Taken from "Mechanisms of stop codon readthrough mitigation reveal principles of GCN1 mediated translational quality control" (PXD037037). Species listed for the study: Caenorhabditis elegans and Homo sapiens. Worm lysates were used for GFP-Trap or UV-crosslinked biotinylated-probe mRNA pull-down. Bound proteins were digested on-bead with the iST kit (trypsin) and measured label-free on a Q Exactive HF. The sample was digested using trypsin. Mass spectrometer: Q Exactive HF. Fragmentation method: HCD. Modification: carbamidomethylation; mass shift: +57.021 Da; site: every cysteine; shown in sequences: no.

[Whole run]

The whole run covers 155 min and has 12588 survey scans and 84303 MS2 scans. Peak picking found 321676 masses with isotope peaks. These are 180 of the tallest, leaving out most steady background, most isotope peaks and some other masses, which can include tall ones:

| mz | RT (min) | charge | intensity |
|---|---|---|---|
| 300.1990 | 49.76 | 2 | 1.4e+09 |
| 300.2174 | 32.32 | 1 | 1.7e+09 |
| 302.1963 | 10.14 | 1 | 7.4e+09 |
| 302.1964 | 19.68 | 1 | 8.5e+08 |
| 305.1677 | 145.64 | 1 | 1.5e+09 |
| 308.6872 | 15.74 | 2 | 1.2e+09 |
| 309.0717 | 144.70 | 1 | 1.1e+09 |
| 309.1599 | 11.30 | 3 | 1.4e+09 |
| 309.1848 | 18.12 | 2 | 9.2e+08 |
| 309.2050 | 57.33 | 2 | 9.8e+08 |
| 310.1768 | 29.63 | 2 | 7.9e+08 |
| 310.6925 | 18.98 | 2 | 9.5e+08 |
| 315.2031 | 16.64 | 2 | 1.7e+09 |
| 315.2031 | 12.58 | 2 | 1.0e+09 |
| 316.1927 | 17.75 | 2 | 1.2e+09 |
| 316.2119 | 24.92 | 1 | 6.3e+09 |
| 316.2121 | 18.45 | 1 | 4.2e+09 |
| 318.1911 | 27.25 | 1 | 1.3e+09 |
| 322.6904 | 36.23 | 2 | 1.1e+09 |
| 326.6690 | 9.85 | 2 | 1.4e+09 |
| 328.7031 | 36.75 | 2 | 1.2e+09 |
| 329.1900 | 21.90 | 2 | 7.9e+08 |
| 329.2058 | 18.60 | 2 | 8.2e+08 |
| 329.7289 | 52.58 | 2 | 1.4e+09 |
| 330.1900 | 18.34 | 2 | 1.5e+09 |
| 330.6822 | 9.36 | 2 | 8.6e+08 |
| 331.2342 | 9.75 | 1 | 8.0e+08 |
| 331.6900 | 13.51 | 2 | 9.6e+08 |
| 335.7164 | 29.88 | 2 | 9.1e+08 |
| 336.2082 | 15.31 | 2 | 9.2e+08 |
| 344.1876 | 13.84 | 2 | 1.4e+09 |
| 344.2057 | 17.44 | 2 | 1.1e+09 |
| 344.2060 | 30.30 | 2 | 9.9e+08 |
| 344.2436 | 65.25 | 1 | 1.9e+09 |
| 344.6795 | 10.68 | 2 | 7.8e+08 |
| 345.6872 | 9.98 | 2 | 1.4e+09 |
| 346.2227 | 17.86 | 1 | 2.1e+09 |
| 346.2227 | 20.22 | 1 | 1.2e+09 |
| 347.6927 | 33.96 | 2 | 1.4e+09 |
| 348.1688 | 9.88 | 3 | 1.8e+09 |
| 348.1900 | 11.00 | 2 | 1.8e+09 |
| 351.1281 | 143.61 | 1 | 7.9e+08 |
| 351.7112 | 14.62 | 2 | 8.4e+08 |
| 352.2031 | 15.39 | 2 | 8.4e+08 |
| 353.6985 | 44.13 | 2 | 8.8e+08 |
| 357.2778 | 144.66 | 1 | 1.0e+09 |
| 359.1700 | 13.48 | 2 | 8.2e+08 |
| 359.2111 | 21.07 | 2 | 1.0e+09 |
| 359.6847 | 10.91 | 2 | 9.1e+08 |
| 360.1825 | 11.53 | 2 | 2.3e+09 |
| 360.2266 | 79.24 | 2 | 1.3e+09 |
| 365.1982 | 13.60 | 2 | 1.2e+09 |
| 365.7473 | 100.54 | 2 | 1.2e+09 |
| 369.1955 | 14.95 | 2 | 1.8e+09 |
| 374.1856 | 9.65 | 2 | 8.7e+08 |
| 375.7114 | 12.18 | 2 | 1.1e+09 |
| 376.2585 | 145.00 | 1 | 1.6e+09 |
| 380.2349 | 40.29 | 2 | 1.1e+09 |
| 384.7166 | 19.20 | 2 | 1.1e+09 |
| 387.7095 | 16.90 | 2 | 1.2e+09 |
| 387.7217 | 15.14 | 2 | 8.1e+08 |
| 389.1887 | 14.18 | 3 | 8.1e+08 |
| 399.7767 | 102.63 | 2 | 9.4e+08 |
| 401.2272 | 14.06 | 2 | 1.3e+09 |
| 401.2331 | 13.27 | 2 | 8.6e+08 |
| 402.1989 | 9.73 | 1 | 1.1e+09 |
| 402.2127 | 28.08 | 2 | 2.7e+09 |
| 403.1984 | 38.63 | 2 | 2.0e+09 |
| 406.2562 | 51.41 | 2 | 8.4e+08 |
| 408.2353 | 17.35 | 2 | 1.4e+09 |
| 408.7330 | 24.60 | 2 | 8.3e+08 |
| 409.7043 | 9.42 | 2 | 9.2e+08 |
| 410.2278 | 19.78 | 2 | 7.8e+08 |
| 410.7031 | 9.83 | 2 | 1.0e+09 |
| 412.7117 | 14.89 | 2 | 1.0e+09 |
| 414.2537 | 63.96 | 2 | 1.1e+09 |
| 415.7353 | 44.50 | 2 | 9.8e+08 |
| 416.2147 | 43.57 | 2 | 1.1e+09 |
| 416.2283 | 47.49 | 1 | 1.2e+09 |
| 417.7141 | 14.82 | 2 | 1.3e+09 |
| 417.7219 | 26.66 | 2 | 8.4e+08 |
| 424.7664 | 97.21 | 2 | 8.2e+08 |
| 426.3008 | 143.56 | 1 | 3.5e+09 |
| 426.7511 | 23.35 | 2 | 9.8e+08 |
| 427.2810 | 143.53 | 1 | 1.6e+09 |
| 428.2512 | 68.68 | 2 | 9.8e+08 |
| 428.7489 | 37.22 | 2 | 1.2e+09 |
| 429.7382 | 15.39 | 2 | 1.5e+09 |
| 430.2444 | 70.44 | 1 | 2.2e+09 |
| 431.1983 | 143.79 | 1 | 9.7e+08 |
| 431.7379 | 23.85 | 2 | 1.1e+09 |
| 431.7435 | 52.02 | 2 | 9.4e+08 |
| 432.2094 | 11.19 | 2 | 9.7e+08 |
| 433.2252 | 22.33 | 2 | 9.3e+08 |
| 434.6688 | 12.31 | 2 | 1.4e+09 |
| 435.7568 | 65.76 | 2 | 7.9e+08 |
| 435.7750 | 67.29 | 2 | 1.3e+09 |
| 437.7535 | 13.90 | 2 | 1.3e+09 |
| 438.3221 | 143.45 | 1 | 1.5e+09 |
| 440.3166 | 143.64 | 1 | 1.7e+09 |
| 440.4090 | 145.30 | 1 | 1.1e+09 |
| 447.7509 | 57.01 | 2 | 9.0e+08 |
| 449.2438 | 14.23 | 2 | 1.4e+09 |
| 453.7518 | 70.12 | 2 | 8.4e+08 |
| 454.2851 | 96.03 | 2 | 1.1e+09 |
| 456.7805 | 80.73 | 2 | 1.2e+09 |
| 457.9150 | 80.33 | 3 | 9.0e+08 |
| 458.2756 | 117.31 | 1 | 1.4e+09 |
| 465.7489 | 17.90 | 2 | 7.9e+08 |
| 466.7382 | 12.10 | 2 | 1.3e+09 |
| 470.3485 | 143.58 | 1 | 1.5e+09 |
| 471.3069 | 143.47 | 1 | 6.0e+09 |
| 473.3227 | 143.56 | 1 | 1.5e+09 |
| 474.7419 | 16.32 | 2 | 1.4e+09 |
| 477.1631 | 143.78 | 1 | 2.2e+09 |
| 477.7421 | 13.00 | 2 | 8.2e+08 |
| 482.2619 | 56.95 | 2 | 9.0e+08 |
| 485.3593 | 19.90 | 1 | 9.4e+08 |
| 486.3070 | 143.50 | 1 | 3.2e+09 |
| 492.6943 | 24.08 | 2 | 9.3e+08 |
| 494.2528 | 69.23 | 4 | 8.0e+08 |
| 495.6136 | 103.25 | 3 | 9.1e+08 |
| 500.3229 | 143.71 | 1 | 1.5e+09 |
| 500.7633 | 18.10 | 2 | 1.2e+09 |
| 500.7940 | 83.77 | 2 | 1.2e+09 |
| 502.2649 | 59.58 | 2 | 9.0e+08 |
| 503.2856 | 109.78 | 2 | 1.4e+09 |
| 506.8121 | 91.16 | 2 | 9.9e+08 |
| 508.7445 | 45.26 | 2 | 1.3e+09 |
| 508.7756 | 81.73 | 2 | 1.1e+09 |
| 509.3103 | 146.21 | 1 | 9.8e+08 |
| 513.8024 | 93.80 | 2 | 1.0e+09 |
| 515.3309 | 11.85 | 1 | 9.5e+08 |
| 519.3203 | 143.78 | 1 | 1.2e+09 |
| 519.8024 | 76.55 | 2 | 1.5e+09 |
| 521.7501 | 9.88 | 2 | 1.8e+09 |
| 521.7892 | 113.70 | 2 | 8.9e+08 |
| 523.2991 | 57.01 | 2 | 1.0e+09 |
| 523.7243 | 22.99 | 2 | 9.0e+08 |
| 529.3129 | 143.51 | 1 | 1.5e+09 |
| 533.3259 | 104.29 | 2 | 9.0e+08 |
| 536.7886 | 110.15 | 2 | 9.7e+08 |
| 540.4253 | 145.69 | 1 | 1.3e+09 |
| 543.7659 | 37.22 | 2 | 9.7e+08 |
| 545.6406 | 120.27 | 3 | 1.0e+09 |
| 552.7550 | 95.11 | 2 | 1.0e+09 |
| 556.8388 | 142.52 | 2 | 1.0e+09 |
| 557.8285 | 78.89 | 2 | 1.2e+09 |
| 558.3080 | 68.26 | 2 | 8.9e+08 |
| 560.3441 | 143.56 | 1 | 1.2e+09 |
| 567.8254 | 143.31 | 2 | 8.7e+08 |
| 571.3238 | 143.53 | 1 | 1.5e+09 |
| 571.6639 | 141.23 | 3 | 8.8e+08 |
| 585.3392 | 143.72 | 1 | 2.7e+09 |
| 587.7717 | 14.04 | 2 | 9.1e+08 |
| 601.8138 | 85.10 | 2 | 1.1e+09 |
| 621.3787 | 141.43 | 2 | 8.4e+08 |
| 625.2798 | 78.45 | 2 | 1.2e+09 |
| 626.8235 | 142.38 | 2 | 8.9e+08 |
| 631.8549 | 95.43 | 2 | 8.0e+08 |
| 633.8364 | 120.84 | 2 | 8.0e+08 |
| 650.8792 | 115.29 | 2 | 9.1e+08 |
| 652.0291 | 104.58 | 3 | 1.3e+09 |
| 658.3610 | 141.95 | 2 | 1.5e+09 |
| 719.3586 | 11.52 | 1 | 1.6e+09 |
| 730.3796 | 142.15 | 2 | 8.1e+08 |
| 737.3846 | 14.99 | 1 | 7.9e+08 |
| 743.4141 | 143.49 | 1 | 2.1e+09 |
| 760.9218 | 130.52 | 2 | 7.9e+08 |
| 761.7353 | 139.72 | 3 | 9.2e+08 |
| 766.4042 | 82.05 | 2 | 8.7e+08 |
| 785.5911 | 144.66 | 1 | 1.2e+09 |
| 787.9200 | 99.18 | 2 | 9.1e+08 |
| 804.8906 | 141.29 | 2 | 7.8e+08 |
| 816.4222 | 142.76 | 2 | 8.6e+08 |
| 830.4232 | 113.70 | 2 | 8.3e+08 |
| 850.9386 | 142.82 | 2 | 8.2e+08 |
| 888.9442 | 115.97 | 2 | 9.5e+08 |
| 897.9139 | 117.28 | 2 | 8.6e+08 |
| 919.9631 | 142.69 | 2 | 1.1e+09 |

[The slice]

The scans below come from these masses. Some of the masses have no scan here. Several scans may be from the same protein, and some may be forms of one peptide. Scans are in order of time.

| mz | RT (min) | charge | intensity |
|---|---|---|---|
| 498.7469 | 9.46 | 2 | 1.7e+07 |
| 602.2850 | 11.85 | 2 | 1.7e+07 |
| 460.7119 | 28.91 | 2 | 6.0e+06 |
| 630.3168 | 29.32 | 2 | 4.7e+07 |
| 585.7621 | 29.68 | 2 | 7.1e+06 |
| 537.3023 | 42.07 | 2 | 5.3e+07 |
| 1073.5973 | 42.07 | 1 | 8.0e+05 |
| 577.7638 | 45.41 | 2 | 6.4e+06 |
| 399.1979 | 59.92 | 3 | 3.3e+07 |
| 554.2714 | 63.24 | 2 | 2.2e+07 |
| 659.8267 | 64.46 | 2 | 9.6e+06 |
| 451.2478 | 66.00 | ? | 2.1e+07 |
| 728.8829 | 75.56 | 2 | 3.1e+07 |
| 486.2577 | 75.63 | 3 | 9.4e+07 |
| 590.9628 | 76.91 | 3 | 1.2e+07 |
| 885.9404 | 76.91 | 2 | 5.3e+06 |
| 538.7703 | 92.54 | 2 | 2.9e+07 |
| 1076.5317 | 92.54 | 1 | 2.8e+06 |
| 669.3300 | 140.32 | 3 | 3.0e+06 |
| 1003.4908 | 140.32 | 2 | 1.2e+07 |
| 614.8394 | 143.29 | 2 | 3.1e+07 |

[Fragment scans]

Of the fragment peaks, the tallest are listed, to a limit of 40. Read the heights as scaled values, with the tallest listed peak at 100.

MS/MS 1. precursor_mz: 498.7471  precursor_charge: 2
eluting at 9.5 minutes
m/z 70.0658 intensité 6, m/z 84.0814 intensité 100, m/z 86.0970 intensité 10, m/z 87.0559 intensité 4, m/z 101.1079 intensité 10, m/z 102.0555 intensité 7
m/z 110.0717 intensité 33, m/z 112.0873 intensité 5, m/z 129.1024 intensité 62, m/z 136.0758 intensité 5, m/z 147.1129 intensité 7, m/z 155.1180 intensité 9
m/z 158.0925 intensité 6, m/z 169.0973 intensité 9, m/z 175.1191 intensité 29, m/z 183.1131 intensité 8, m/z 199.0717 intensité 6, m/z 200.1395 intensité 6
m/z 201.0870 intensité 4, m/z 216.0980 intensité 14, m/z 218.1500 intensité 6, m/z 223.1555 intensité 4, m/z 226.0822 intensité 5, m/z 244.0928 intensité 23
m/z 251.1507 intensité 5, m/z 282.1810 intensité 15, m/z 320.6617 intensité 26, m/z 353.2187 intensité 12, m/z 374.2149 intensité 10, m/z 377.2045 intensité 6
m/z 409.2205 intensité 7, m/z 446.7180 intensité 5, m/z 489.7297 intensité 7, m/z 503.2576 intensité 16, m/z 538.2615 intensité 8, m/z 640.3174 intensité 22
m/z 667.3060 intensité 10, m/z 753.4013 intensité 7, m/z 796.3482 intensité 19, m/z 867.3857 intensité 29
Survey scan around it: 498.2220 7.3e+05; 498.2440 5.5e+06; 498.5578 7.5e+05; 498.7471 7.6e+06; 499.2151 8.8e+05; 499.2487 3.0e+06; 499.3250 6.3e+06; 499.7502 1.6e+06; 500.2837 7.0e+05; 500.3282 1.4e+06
Candidate: NEIHEAQR
ID confidence: 99%
Fragment ions:
m/z 175.1191: y1
m/z 374.2149: y3
m/z 503.2576: y4
m/z 640.3174: y5
m/z 320.6617: y5^2+
m/z 753.4013: y6
m/z 377.2045: y6^2+
m/z 244.0928: b2
m/z 158.0925: y1-17
m/z 226.0822: b2-18
m/z 87.0559: a1
m/z 216.0980: a2
m/z 86.0970: imm L/I
m/z 102.0555: imm E
m/z 110.0717: imm H
m/z 112.0873: imm R-17

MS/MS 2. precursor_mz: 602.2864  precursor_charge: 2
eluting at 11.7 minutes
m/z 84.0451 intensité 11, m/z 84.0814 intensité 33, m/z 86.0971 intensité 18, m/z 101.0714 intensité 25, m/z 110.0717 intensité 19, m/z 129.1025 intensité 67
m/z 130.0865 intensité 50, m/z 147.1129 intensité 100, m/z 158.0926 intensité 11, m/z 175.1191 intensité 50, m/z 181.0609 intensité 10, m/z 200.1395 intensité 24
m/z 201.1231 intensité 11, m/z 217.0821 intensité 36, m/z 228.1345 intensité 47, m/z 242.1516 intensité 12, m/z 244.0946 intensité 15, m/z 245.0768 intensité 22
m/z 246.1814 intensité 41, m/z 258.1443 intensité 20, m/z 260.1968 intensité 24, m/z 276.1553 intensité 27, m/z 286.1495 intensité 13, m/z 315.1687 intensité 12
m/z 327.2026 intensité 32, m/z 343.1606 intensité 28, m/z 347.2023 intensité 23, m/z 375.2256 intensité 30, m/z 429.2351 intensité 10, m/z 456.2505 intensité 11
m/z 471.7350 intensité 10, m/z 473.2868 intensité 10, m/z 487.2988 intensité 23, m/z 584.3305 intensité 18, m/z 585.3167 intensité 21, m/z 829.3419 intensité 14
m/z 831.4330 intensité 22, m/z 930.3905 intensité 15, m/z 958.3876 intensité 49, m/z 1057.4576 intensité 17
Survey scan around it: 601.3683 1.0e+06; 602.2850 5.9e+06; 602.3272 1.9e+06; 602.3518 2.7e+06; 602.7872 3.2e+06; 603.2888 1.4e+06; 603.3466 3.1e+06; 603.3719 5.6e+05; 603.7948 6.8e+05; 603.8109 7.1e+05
Candidate: DEQNARDEVK
ID confidence: 99%
Fragment ions:
m/z 147.1129: y1
m/z 246.1814: y2
m/z 375.2256: y3
m/z 831.4330: y7
m/z 245.0768: b2
m/z 829.3419: b7
m/z 958.3876: b8
m/z 1057.4576: b9
m/z 129.1025: y1-18
m/z 130.0865: y1-17
m/z 315.1687: y5-17^2+
m/z 471.7350: y8-17^2+
m/z 217.0821: a2
m/z 930.3905: a8
m/z 84.0451: imm E-18
m/z 84.0814: imm K-17
m/z 101.0714: imm Q

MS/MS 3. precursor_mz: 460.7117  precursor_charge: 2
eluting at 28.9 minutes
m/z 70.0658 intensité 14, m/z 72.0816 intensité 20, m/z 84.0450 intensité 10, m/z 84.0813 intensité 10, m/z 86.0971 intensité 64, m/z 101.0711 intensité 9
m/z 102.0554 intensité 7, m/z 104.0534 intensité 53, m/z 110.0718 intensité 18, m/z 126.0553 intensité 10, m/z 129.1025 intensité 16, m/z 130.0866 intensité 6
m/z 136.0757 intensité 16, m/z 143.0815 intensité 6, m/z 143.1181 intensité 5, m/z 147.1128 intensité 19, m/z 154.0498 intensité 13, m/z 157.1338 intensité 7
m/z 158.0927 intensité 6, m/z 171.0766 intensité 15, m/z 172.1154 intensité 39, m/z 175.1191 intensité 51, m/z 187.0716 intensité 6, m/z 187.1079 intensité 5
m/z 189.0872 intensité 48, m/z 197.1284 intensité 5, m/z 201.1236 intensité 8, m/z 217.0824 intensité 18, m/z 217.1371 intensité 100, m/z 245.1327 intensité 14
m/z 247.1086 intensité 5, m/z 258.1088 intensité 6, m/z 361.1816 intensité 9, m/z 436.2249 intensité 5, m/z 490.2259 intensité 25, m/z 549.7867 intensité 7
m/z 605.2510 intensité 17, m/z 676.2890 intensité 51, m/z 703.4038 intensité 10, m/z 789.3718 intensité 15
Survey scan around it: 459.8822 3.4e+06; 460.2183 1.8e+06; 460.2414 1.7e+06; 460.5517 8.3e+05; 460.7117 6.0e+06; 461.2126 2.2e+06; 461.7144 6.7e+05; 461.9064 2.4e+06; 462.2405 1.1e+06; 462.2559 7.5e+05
Candidate: MLADEADR
ID confidence: 99%
Fragment ions:
m/z 175.1191: y1
m/z 361.1816: y3
m/z 490.2259: y4
m/z 605.2510: y5
m/z 676.2890: y6
m/z 789.3718: y7
m/z 245.1327: b2
m/z 158.0927: y1-17
m/z 217.1371: a2
m/z 187.0716: internal AD
m/z 84.0450: imm E-18
m/z 86.0971: imm L/I
m/z 102.0554: imm E
m/z 104.0534: imm M

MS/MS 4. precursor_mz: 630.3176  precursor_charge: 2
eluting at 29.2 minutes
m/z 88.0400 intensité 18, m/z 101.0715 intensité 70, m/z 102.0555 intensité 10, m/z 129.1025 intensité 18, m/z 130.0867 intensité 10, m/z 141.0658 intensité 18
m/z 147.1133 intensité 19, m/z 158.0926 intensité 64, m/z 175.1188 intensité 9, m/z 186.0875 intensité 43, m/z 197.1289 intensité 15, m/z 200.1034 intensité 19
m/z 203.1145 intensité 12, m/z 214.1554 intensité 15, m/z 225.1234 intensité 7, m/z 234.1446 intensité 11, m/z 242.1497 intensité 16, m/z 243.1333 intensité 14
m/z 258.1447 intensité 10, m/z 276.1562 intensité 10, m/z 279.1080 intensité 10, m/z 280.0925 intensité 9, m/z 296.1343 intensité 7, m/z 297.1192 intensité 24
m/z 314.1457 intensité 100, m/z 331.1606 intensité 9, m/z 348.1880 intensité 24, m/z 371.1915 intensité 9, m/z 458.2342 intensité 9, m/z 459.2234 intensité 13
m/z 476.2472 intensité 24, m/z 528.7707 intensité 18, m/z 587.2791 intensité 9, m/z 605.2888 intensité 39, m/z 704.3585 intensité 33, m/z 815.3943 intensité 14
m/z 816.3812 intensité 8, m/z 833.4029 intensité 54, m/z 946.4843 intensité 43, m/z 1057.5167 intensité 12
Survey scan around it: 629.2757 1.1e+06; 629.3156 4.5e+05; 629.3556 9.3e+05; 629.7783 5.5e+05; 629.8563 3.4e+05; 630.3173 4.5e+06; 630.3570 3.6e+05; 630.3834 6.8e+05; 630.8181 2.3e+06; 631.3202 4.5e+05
Candidate: NAQIEVEQNSK
ID confidence: 99%
Fragment ions:
m/z 147.1133: y1
m/z 234.1446: y2
m/z 348.1880: y3
m/z 476.2472: y4
m/z 605.2888: y5
m/z 704.3585: y6
m/z 833.4029: y7
m/z 946.4843: y8
m/z 186.0875: b2
m/z 314.1457: b3
m/z 129.1025: y1-18
m/z 130.0867: y1-17
m/z 331.1606: y3-17
m/z 458.2342: y4-18
m/z 459.2234: y4-17
m/z 587.2791: y5-18
m/z 815.3943: y7-18
m/z 816.3812: y7-17
m/z 1057.5167: y9-17
m/z 528.7707: y9-18^2+
m/z 296.1343: b3-18
m/z 297.1192: b3-17
m/z 158.0926: a2
m/z 200.1034: internal AQ
m/z 214.1554: internal QI-28
m/z 225.1234: internal IE-18
m/z 242.1497: internal QI
m/z 243.1333: internal IE
m/z 371.1915: internal QIE
m/z 101.0715: imm Q
m/z 102.0555: imm E

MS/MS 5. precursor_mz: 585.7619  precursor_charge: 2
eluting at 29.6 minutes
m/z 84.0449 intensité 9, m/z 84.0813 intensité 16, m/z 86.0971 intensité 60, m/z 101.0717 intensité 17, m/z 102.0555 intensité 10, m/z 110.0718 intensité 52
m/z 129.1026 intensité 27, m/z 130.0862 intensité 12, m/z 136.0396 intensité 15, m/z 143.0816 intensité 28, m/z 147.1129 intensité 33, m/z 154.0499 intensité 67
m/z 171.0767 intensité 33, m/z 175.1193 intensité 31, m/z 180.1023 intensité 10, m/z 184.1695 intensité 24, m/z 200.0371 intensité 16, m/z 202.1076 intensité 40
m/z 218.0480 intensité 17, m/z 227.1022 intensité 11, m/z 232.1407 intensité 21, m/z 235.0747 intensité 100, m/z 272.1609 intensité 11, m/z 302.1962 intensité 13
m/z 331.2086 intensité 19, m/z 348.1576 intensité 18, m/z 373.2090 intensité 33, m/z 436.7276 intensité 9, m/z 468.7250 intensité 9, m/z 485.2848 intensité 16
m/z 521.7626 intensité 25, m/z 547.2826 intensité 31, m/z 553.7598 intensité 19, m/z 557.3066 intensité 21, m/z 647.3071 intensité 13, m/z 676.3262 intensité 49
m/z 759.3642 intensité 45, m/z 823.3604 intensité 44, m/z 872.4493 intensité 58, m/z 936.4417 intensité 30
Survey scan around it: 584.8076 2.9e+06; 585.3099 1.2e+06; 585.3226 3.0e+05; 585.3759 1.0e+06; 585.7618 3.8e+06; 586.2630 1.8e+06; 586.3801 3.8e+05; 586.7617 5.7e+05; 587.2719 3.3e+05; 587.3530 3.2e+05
Candidate: SM[+15.9949]IM[+15.9949]ESEVGR
ID confidence: 99%
Fragment ions:
m/z 175.1193: y1
m/z 232.1407: y2
m/z 331.2086: y3
m/z 547.2826: y5
m/z 676.3262: y6
m/z 823.3604: y7
m/z 936.4417: y8
m/z 468.7250: y8^2+
m/z 235.0747: b2
m/z 348.1576: b3
m/z 759.3642: y7-64
m/z 872.4493: y8-64
m/z 436.7276: y8-64^2+
m/z 171.0767: b2-64
m/z 553.7598: precursor-64^2+
m/z 84.0449: imm E-18
m/z 86.0971: imm L/I
m/z 102.0555: imm E

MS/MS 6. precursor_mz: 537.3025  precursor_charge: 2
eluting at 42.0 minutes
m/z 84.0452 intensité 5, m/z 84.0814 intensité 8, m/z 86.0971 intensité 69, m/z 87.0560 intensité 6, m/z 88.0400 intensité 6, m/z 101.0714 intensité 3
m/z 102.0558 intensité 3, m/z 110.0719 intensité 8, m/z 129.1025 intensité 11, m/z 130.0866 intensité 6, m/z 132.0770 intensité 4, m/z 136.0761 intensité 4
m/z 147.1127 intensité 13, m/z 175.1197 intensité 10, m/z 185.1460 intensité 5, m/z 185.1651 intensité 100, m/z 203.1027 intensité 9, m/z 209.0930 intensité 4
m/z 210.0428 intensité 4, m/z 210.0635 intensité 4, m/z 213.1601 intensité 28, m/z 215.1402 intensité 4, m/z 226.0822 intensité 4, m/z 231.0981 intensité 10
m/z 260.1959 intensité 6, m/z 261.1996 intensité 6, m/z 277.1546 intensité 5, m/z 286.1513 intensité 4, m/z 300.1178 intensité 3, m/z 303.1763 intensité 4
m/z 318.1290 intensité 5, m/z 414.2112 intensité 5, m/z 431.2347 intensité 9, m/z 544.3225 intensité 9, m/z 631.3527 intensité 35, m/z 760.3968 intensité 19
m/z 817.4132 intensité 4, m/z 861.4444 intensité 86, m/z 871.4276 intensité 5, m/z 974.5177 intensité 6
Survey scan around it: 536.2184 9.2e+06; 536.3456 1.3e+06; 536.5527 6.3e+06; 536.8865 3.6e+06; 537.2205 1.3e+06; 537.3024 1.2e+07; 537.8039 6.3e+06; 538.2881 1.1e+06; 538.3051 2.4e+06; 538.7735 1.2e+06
Candidate: VITESIQQR
ID confidence: 99%
Fragment ions:
m/z 175.1197: y1
m/z 303.1763: y2
m/z 431.2347: y3
m/z 544.3225: y4
m/z 631.3527: y5
m/z 760.3968: y6
m/z 861.4444: y7
m/z 974.5177: y8
m/z 213.1601: b2
m/z 286.1513: y2-17
m/z 414.2112: y3-17
m/z 185.1651: a2
m/z 203.1027: internal TE-28
m/z 215.1402: internal IT
m/z 231.0981: internal TE
m/z 300.1178: internal TES-18
m/z 318.1290: internal TES
m/z 84.0452: imm E-18
m/z 86.0971: imm L/I
m/z 101.0714: imm Q
m/z 102.0558: imm E

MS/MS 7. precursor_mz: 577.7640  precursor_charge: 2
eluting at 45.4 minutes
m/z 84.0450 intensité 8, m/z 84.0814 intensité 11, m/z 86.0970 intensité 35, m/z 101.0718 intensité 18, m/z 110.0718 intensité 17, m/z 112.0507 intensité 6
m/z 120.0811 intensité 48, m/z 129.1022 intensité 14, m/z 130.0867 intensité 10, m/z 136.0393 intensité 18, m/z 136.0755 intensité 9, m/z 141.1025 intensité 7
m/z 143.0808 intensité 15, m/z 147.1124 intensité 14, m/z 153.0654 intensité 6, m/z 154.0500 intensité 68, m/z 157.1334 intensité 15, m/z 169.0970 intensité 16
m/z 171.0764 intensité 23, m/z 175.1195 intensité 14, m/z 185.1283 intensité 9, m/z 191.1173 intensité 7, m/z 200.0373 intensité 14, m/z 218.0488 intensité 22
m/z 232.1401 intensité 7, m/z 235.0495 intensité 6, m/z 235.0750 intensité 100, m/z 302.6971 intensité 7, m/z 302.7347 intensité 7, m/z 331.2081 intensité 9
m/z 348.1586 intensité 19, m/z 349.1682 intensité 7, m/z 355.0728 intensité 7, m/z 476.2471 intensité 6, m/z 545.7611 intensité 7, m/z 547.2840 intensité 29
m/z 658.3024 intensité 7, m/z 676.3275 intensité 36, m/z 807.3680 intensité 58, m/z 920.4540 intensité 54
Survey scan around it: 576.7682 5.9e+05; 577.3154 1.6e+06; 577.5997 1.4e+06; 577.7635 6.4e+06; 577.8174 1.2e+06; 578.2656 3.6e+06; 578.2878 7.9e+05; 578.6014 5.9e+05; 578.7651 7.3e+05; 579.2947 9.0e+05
Relative to scan 5, this peptide measures about 16.00 Da lighter. Shared peaks include that scan's b2, b3, y1, y2, y3, y5 and y6. Moved by the same mass: that scan's y7 to 807.3680, y8 to 920.4540.
Candidate: SM[+15.9949]IMESEVGR
ID confidence: 99%
Fragment ions:
m/z 175.1195: y1
m/z 232.1401: y2
m/z 331.2081: y3
m/z 547.2840: y5
m/z 676.3275: y6
m/z 807.3680: y7
m/z 920.4540: y8
m/z 235.0750: b2
m/z 348.1586: b3
m/z 171.0764: b2-64
m/z 545.7611: precursor-64^2+
m/z 84.0450: imm E-18
m/z 86.0970: imm L/I

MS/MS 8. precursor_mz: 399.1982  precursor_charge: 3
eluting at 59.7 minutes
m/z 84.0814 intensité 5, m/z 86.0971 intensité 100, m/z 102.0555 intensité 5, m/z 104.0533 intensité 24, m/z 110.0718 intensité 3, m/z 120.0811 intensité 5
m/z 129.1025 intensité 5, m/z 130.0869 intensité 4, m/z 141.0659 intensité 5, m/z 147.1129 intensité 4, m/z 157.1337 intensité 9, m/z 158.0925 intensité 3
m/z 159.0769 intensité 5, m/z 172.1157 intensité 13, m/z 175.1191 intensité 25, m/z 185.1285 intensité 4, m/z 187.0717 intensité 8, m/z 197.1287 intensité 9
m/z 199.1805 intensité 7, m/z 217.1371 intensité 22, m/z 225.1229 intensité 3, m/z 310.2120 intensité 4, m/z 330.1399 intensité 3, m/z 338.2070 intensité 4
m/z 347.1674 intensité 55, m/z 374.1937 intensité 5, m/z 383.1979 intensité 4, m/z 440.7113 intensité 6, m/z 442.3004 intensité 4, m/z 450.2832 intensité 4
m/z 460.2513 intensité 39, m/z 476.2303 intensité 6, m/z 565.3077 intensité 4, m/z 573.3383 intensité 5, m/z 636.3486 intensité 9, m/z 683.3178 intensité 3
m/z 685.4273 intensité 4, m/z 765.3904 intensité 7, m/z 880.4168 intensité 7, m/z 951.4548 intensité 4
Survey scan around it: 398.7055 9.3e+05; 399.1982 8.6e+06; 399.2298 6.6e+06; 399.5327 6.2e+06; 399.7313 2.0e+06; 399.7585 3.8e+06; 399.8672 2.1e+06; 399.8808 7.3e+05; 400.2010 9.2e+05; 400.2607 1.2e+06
Against scan 3, this peptide measures about 275.16 Da heavier. Shifted by that mass: scan 3's y1 to 450.2832 (y3 here), y3 to 636.3486 (y5 here), y4 to 765.3904 (y6 here), y5 to 880.4168 (y7 here), y6 to 951.4548 (y8 here).
Candidate: MLADEADRFK
ID confidence: 99%
Fragment ions:
m/z 147.1129: y1
m/z 450.2832: y3
m/z 565.3077: y4
m/z 636.3486: y5
m/z 765.3904: y6
m/z 383.1979: y6^2+
m/z 880.4168: y7
m/z 440.7113: y7^2+
m/z 951.4548: y8
m/z 476.2303: y8^2+
m/z 129.1025: y1-18
m/z 130.0869: y1-17
m/z 374.1937: y6-18^2+
m/z 217.1371: a2
m/z 157.1337: internal LA-28
m/z 159.0769: internal AD-28
m/z 185.1285: internal LA
m/z 187.0717: internal AD
m/z 84.0814: imm K-17
m/z 86.0971: imm L/I
m/z 102.0555: imm E
m/z 104.0533: imm M
m/z 120.0811: imm F

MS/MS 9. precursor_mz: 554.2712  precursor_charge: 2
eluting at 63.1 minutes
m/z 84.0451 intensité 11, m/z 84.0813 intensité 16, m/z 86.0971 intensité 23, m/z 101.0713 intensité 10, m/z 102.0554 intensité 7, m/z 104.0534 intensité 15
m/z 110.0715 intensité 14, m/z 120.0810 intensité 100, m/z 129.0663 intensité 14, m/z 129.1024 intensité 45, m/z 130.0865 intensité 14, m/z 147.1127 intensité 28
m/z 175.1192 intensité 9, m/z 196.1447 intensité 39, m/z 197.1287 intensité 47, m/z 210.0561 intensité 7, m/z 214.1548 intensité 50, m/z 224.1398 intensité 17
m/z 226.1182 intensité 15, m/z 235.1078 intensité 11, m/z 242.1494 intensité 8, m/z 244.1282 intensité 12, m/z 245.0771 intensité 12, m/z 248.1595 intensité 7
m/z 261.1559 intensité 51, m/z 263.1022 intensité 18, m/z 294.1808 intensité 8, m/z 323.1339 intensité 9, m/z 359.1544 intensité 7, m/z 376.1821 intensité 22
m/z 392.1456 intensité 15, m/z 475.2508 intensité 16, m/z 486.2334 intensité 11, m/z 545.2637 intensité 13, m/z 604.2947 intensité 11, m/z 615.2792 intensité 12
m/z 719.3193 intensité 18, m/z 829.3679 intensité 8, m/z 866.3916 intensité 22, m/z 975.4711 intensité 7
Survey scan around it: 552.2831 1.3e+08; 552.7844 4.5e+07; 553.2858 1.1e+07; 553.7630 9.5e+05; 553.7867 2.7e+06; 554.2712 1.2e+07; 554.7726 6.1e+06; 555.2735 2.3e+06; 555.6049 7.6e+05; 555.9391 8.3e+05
Candidate: QIFDEVDNK
ID confidence: 99%
Fragment ions:
m/z 147.1127: y1
m/z 261.1559: y2
m/z 376.1821: y3
m/z 475.2508: y4
m/z 604.2947: y5
m/z 719.3193: y6
m/z 866.3916: y7
m/z 242.1494: b2
m/z 129.1024: y1-18
m/z 130.0865: y1-17
m/z 244.1282: y2-17
m/z 359.1544: y3-17
m/z 224.1398: b2-18
m/z 486.2334: b4-18
m/z 615.2792: b5-18
m/z 829.3679: b7-18
m/z 101.0713: a1
m/z 214.1548: a2
m/z 545.2637: precursor-18^2+
m/z 235.1078: internal FD-28
m/z 245.0771: internal DE
m/z 263.1022: internal FD
m/z 392.1456: internal FDE
m/z 84.0451: imm E-18
m/z 84.0813: imm K-17
m/z 86.0971: imm L/I
m/z 102.0554: imm E
m/z 120.0810: imm F

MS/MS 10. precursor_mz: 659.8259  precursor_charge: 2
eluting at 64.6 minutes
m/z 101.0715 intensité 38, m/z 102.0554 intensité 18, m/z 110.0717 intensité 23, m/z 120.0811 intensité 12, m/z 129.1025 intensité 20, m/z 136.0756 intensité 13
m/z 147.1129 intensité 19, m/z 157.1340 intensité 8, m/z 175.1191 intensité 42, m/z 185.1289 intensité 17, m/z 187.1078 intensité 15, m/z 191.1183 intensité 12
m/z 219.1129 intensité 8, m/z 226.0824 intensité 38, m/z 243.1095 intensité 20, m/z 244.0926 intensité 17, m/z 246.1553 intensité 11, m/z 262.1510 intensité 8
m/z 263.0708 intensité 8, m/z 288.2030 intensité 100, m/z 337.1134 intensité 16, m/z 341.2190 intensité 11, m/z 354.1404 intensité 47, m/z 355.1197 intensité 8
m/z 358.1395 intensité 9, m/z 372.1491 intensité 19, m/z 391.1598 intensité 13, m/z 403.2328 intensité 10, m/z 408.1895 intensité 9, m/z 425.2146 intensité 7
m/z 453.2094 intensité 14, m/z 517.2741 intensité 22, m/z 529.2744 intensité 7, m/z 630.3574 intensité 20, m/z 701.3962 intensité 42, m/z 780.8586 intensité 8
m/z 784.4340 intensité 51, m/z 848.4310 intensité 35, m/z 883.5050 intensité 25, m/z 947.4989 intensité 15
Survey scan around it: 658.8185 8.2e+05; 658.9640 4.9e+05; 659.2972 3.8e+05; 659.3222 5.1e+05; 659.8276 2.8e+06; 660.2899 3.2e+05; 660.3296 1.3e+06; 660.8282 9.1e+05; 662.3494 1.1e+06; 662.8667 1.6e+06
Candidate: ENQVM[+15.9949]AINDIR
ID confidence: 99%
Fragment ions:
m/z 175.1191: y1
m/z 288.2030: y2
m/z 403.2328: y3
m/z 517.2741: y4
m/z 630.3574: y5
m/z 701.3962: y6
m/z 848.4310: y7
m/z 947.4989: y8
m/z 244.0926: b2
m/z 372.1491: b3
m/z 784.4340: y7-64
m/z 883.5050: y8-64
m/z 529.2744: y9-18^2+
m/z 226.0824: b2-18
m/z 354.1404: b3-18
m/z 453.2094: b4-18
m/z 102.0554: a1
m/z 157.1340: internal AI-28
m/z 185.1289: internal AI
m/z 243.1095: internal NQ
m/z 101.0715: imm Q

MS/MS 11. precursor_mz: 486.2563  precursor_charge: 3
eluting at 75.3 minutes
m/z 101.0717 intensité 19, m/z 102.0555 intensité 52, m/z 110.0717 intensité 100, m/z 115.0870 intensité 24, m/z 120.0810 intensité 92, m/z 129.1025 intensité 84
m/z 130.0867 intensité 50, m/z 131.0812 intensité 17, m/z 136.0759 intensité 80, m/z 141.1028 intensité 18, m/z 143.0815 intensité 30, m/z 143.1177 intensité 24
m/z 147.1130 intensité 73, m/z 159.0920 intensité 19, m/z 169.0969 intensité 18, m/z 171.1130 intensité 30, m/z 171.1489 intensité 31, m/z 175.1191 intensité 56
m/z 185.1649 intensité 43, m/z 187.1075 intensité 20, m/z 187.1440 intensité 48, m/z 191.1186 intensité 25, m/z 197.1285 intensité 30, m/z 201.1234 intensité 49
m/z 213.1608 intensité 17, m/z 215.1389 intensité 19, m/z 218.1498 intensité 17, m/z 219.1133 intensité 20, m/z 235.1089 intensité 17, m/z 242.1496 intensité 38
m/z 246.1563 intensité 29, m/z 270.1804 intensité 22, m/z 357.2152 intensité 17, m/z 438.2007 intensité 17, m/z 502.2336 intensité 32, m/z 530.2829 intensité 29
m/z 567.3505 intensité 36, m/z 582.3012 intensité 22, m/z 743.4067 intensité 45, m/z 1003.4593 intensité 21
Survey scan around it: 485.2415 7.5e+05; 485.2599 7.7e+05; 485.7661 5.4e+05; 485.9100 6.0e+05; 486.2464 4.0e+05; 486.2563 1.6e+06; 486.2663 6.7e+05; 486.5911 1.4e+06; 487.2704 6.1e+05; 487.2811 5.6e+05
Candidate: AAVVLGATEDHFAR
ID confidence: 99%
Fragment ions:
m/z 175.1191: y1
m/z 246.1563: y2
m/z 530.2829: y4
m/z 438.2007: y7^2+
m/z 1003.4593: y9
m/z 502.2336: y9^2+
m/z 143.0815: b2
m/z 242.1496: b3
m/z 115.0870: a2
m/z 270.1804: internal AVV
m/z 102.0555: imm E
m/z 110.0717: imm H
m/z 120.0810: imm F

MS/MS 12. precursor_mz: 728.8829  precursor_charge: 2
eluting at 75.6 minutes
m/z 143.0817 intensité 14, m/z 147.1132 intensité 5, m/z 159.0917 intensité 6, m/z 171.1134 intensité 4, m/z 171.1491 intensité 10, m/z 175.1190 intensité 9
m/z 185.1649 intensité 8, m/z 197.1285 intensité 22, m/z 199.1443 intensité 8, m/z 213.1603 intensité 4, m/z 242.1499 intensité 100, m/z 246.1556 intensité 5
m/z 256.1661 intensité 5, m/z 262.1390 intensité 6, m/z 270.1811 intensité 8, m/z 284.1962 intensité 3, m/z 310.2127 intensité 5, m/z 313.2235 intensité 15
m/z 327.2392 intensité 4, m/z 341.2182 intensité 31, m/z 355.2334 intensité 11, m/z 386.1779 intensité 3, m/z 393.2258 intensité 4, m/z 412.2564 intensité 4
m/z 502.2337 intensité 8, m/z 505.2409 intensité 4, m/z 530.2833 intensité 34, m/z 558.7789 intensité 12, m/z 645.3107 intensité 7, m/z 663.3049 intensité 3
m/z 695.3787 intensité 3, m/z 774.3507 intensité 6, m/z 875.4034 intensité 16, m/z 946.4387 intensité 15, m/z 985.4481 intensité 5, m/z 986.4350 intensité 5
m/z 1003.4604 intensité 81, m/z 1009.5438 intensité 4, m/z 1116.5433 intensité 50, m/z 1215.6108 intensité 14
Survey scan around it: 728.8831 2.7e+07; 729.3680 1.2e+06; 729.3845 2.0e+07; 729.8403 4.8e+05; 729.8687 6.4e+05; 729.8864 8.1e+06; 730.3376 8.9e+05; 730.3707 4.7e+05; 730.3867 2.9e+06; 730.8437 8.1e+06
Same neutral mass as scan 11, at another charge and at about the same time. Shared peaks include scan 11's b2, b3, y1, y2, y4, y9 and y9^2+.
Candidate: AAVVLGATEDHFAR
ID confidence: 99%
Fragment ions:
m/z 175.1190: y1
m/z 246.1556: y2
m/z 393.2258: y3
m/z 530.2833: y4
m/z 645.3107: y5
m/z 774.3507: y6
m/z 875.4034: y7
m/z 946.4387: y8
m/z 1003.4604: y9
m/z 502.2337: y9^2+
m/z 1116.5433: y10
m/z 558.7789: y10^2+
m/z 1215.6108: y11
m/z 143.0817: b2
m/z 242.1499: b3
m/z 341.2182: b4
m/z 985.4481: y9-18
m/z 986.4350: y9-17
m/z 313.2235: a4
m/z 171.1134: internal AV
m/z 171.1491: internal VV-28
m/z 185.1649: internal VL-28
m/z 199.1443: internal VV
m/z 213.1603: internal VL
m/z 270.1811: internal AVV

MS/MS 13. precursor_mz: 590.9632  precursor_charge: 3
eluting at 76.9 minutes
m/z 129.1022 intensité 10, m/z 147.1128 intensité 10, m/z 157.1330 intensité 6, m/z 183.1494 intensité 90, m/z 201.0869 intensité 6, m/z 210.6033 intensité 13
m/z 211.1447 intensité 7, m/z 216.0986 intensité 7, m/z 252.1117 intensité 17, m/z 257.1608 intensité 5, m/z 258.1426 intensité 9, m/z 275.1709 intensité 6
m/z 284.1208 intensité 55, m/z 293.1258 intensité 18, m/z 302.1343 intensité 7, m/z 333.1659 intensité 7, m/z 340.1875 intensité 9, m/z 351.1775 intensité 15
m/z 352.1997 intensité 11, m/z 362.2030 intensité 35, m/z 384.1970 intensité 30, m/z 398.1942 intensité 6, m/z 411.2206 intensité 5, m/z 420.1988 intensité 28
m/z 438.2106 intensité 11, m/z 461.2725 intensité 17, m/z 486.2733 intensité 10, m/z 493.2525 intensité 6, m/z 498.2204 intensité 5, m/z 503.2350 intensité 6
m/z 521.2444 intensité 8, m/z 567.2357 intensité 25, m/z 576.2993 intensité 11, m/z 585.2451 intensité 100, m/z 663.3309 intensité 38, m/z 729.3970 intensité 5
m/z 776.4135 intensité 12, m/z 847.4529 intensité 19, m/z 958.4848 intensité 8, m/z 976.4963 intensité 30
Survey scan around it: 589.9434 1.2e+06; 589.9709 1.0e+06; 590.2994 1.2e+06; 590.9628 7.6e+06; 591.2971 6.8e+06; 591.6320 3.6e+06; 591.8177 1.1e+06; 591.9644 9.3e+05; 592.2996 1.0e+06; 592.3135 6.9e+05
Candidate: HNVSM[+15.9949]PIEAISDVSQK
ID confidence: 99%
Fragment ions:
m/z 147.1128: y1
m/z 275.1709: y2
m/z 362.2030: y3
m/z 461.2725: y4
m/z 576.2993: y5
m/z 663.3309: y6
m/z 776.4135: y7
m/z 847.4529: y8
m/z 976.4963: y9
m/z 252.1117: b2
m/z 351.1775: b3
m/z 438.2106: b4
m/z 585.2451: b5
m/z 293.1258: b5^2+
m/z 398.1942: b7^2+
m/z 129.1022: y1-18
m/z 257.1608: y2-18
m/z 258.1426: y2-17
m/z 958.4848: y9-18
m/z 333.1659: b3-18
m/z 420.1988: b4-18
m/z 210.6033: b4-18^2+
m/z 521.2444: b5-64
m/z 567.2357: b5-18
m/z 284.1208: b5-18^2+
m/z 183.1494: internal PI-28
m/z 201.0869: internal EA
m/z 211.1447: internal PI
m/z 216.0986: internal SQ
m/z 302.1343: internal SDV
m/z 340.1875: internal PIE
m/z 411.2206: internal PIEA

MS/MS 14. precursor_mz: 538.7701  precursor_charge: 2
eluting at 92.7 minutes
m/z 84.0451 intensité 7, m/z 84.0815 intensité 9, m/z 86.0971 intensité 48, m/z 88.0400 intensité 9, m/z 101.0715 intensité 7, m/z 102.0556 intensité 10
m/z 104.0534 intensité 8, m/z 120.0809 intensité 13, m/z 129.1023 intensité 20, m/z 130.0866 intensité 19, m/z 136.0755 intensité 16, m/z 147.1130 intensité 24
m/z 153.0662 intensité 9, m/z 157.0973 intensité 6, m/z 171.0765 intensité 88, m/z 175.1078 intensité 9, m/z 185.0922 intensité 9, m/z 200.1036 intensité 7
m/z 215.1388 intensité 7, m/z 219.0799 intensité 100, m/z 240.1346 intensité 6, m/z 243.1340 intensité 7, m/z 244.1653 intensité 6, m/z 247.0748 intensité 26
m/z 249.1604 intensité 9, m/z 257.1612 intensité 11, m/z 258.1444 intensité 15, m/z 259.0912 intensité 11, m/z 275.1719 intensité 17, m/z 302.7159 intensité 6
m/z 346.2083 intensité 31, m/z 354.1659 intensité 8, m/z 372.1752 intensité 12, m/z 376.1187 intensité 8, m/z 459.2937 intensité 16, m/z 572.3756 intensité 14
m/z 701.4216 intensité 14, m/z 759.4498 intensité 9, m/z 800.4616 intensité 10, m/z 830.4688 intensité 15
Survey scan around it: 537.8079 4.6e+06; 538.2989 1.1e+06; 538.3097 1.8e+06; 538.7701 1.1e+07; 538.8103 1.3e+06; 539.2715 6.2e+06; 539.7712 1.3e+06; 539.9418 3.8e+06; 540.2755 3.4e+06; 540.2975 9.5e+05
Candidate: DMEELLAQK
ID confidence: 99%
Fragment ions:
m/z 147.1130: y1
m/z 275.1719: y2
m/z 346.2083: y3
m/z 459.2937: y4
m/z 572.3756: y5
m/z 701.4216: y6
m/z 830.4688: y7
m/z 247.0748: b2
m/z 376.1187: b3
m/z 129.1023: y1-18
m/z 130.0866: y1-17
m/z 257.1612: y2-18
m/z 258.1444: y2-17
m/z 88.0400: a1
m/z 219.0799: a2
m/z 200.1036: internal AQ
m/z 215.1388: internal EL-28
m/z 243.1340: internal EL
m/z 259.0912: internal EE
m/z 354.1659: internal EEL-18
m/z 372.1752: internal EEL
m/z 84.0451: imm E-18
m/z 84.0815: imm K-17
m/z 86.0971: imm L/I
m/z 101.0715: imm Q
m/z 102.0556: imm E
m/z 104.0534: imm M

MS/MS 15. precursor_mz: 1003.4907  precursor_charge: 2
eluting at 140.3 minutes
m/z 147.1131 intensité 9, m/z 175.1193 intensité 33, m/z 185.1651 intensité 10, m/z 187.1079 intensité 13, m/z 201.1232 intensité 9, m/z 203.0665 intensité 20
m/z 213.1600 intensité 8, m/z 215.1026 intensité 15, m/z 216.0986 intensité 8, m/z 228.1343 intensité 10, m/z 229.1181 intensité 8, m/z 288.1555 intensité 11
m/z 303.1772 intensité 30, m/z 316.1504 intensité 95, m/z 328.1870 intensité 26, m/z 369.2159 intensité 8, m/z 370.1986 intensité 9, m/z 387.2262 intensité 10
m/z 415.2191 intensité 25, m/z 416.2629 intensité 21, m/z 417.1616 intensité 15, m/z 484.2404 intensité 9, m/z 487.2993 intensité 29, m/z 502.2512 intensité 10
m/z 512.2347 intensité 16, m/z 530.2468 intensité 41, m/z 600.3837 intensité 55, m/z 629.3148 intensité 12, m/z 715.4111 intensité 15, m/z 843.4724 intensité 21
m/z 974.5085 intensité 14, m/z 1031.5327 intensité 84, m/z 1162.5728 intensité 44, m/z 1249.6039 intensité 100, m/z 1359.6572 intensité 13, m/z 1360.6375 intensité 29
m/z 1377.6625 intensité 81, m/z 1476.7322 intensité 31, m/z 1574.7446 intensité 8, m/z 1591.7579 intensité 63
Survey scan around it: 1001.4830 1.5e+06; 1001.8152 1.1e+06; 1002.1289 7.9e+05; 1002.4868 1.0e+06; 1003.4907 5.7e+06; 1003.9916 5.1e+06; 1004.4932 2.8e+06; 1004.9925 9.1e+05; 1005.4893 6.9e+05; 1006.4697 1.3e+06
Candidate: SDLVDVQSMGMQDLAIQR
ID confidence: 99%
Fragment ions:
m/z 175.1193: y1
m/z 303.1772: y2
m/z 416.2629: y3
m/z 487.2993: y4
m/z 600.3837: y5
m/z 715.4111: y6
m/z 843.4724: y7
m/z 974.5085: y8
m/z 1031.5327: y9
m/z 1162.5728: y10
m/z 1249.6039: y11
m/z 1377.6625: y12
m/z 1476.7322: y13
m/z 1591.7579: y14
m/z 203.0665: b2
m/z 316.1504: b3
m/z 415.2191: b4
m/z 530.2468: b5
m/z 629.3148: b6
m/z 1359.6572: y12-18
m/z 1360.6375: y12-17
m/z 1574.7446: y14-17
m/z 512.2347: b5-18
m/z 288.1555: a3
m/z 387.2262: a4
m/z 502.2512: a5
m/z 185.1651: internal LV-28
m/z 187.1079: internal VD-28
m/z 201.1232: internal DL-28
m/z 213.1600: internal LV
m/z 215.1026: internal VD
m/z 216.0986: internal QS
m/z 228.1343: internal VQ
m/z 229.1181: internal DL
m/z 328.1870: internal DLV

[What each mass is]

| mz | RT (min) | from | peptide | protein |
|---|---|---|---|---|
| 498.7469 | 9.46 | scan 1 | NEIHEAQR | Protein containing ALS2cr12 (ALS2CR12) signature (Q22882) |
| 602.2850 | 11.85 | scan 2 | DEQNARDEVK | Protein containing ALS2cr12 (ALS2CR12) signature (Q22882) |
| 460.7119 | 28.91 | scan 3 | MLADEADR | Protein containing ALS2cr12 (ALS2CR12) signature (Q22882) |
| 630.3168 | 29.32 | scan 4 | NAQIEVEQNSK | Protein containing ALS2cr12 (ALS2CR12) signature (Q22882) |
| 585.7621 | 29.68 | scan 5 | SM[+15.9949]IM[+15.9949]ESEVGR | Protein containing ALS2cr12 (ALS2CR12) signature (Q22882) |
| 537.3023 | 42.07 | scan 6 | VITESIQQR | Protein containing ALS2cr12 (ALS2CR12) signature (Q22882) |
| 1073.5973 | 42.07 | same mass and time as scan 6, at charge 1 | VITESIQQR | Protein containing ALS2cr12 (ALS2CR12) signature (Q22882) |
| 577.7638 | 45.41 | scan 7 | SM[+15.9949]IMESEVGR | Protein containing ALS2cr12 (ALS2CR12) signature (Q22882) |
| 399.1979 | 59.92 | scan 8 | MLADEADRFK | Protein containing ALS2cr12 (ALS2CR12) signature (Q22882) |
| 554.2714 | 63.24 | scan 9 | QIFDEVDNK | Protein containing ALS2cr12 (ALS2CR12) signature (Q22882) |
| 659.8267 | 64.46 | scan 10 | ENQVM[+15.9949]AINDIR | Protein containing ALS2cr12 (ALS2CR12) signature (Q22882) |
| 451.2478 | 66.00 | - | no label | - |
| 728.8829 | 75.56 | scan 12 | AAVVLGATEDHFAR | Protein containing ALS2cr12 (ALS2CR12) signature (Q22882) |
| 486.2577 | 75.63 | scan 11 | AAVVLGATEDHFAR | Protein containing ALS2cr12 (ALS2CR12) signature (Q22882) |
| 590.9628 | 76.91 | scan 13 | HNVSM[+15.9949]PIEAISDVSQK | Protein containing ALS2cr12 (ALS2CR12) signature (Q22882) |
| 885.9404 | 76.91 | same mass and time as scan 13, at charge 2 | HNVSM[+15.9949]PIEAISDVSQK | Protein containing ALS2cr12 (ALS2CR12) signature (Q22882) |
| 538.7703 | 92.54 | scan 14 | DMEELLAQK | Protein containing ALS2cr12 (ALS2CR12) signature (Q22882) |
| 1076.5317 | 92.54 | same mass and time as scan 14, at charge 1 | DMEELLAQK | Protein containing ALS2cr12 (ALS2CR12) signature (Q22882) |
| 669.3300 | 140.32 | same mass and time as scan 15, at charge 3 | SDLVDVQSMGMQDLAIQR | Protein containing ALS2cr12 (ALS2CR12) signature (Q22882) |
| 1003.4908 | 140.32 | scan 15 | SDLVDVQSMGMQDLAIQR | Protein containing ALS2cr12 (ALS2CR12) signature (Q22882) |
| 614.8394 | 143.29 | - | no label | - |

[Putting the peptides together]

- Scans 1, 2, 3, 4, 5, 6, 7, 8, 9, 10, 11, 12, 13, 14 and 15: 13 peptides of Protein containing ALS2cr12 (ALS2CR12) signature (B0507.8, Q22882). These scans cover residues 7-16, 49-58, 82-92, 130-148, 150-158, 168-175, 187-215, 248-261 and 367-391 of its 396 residues.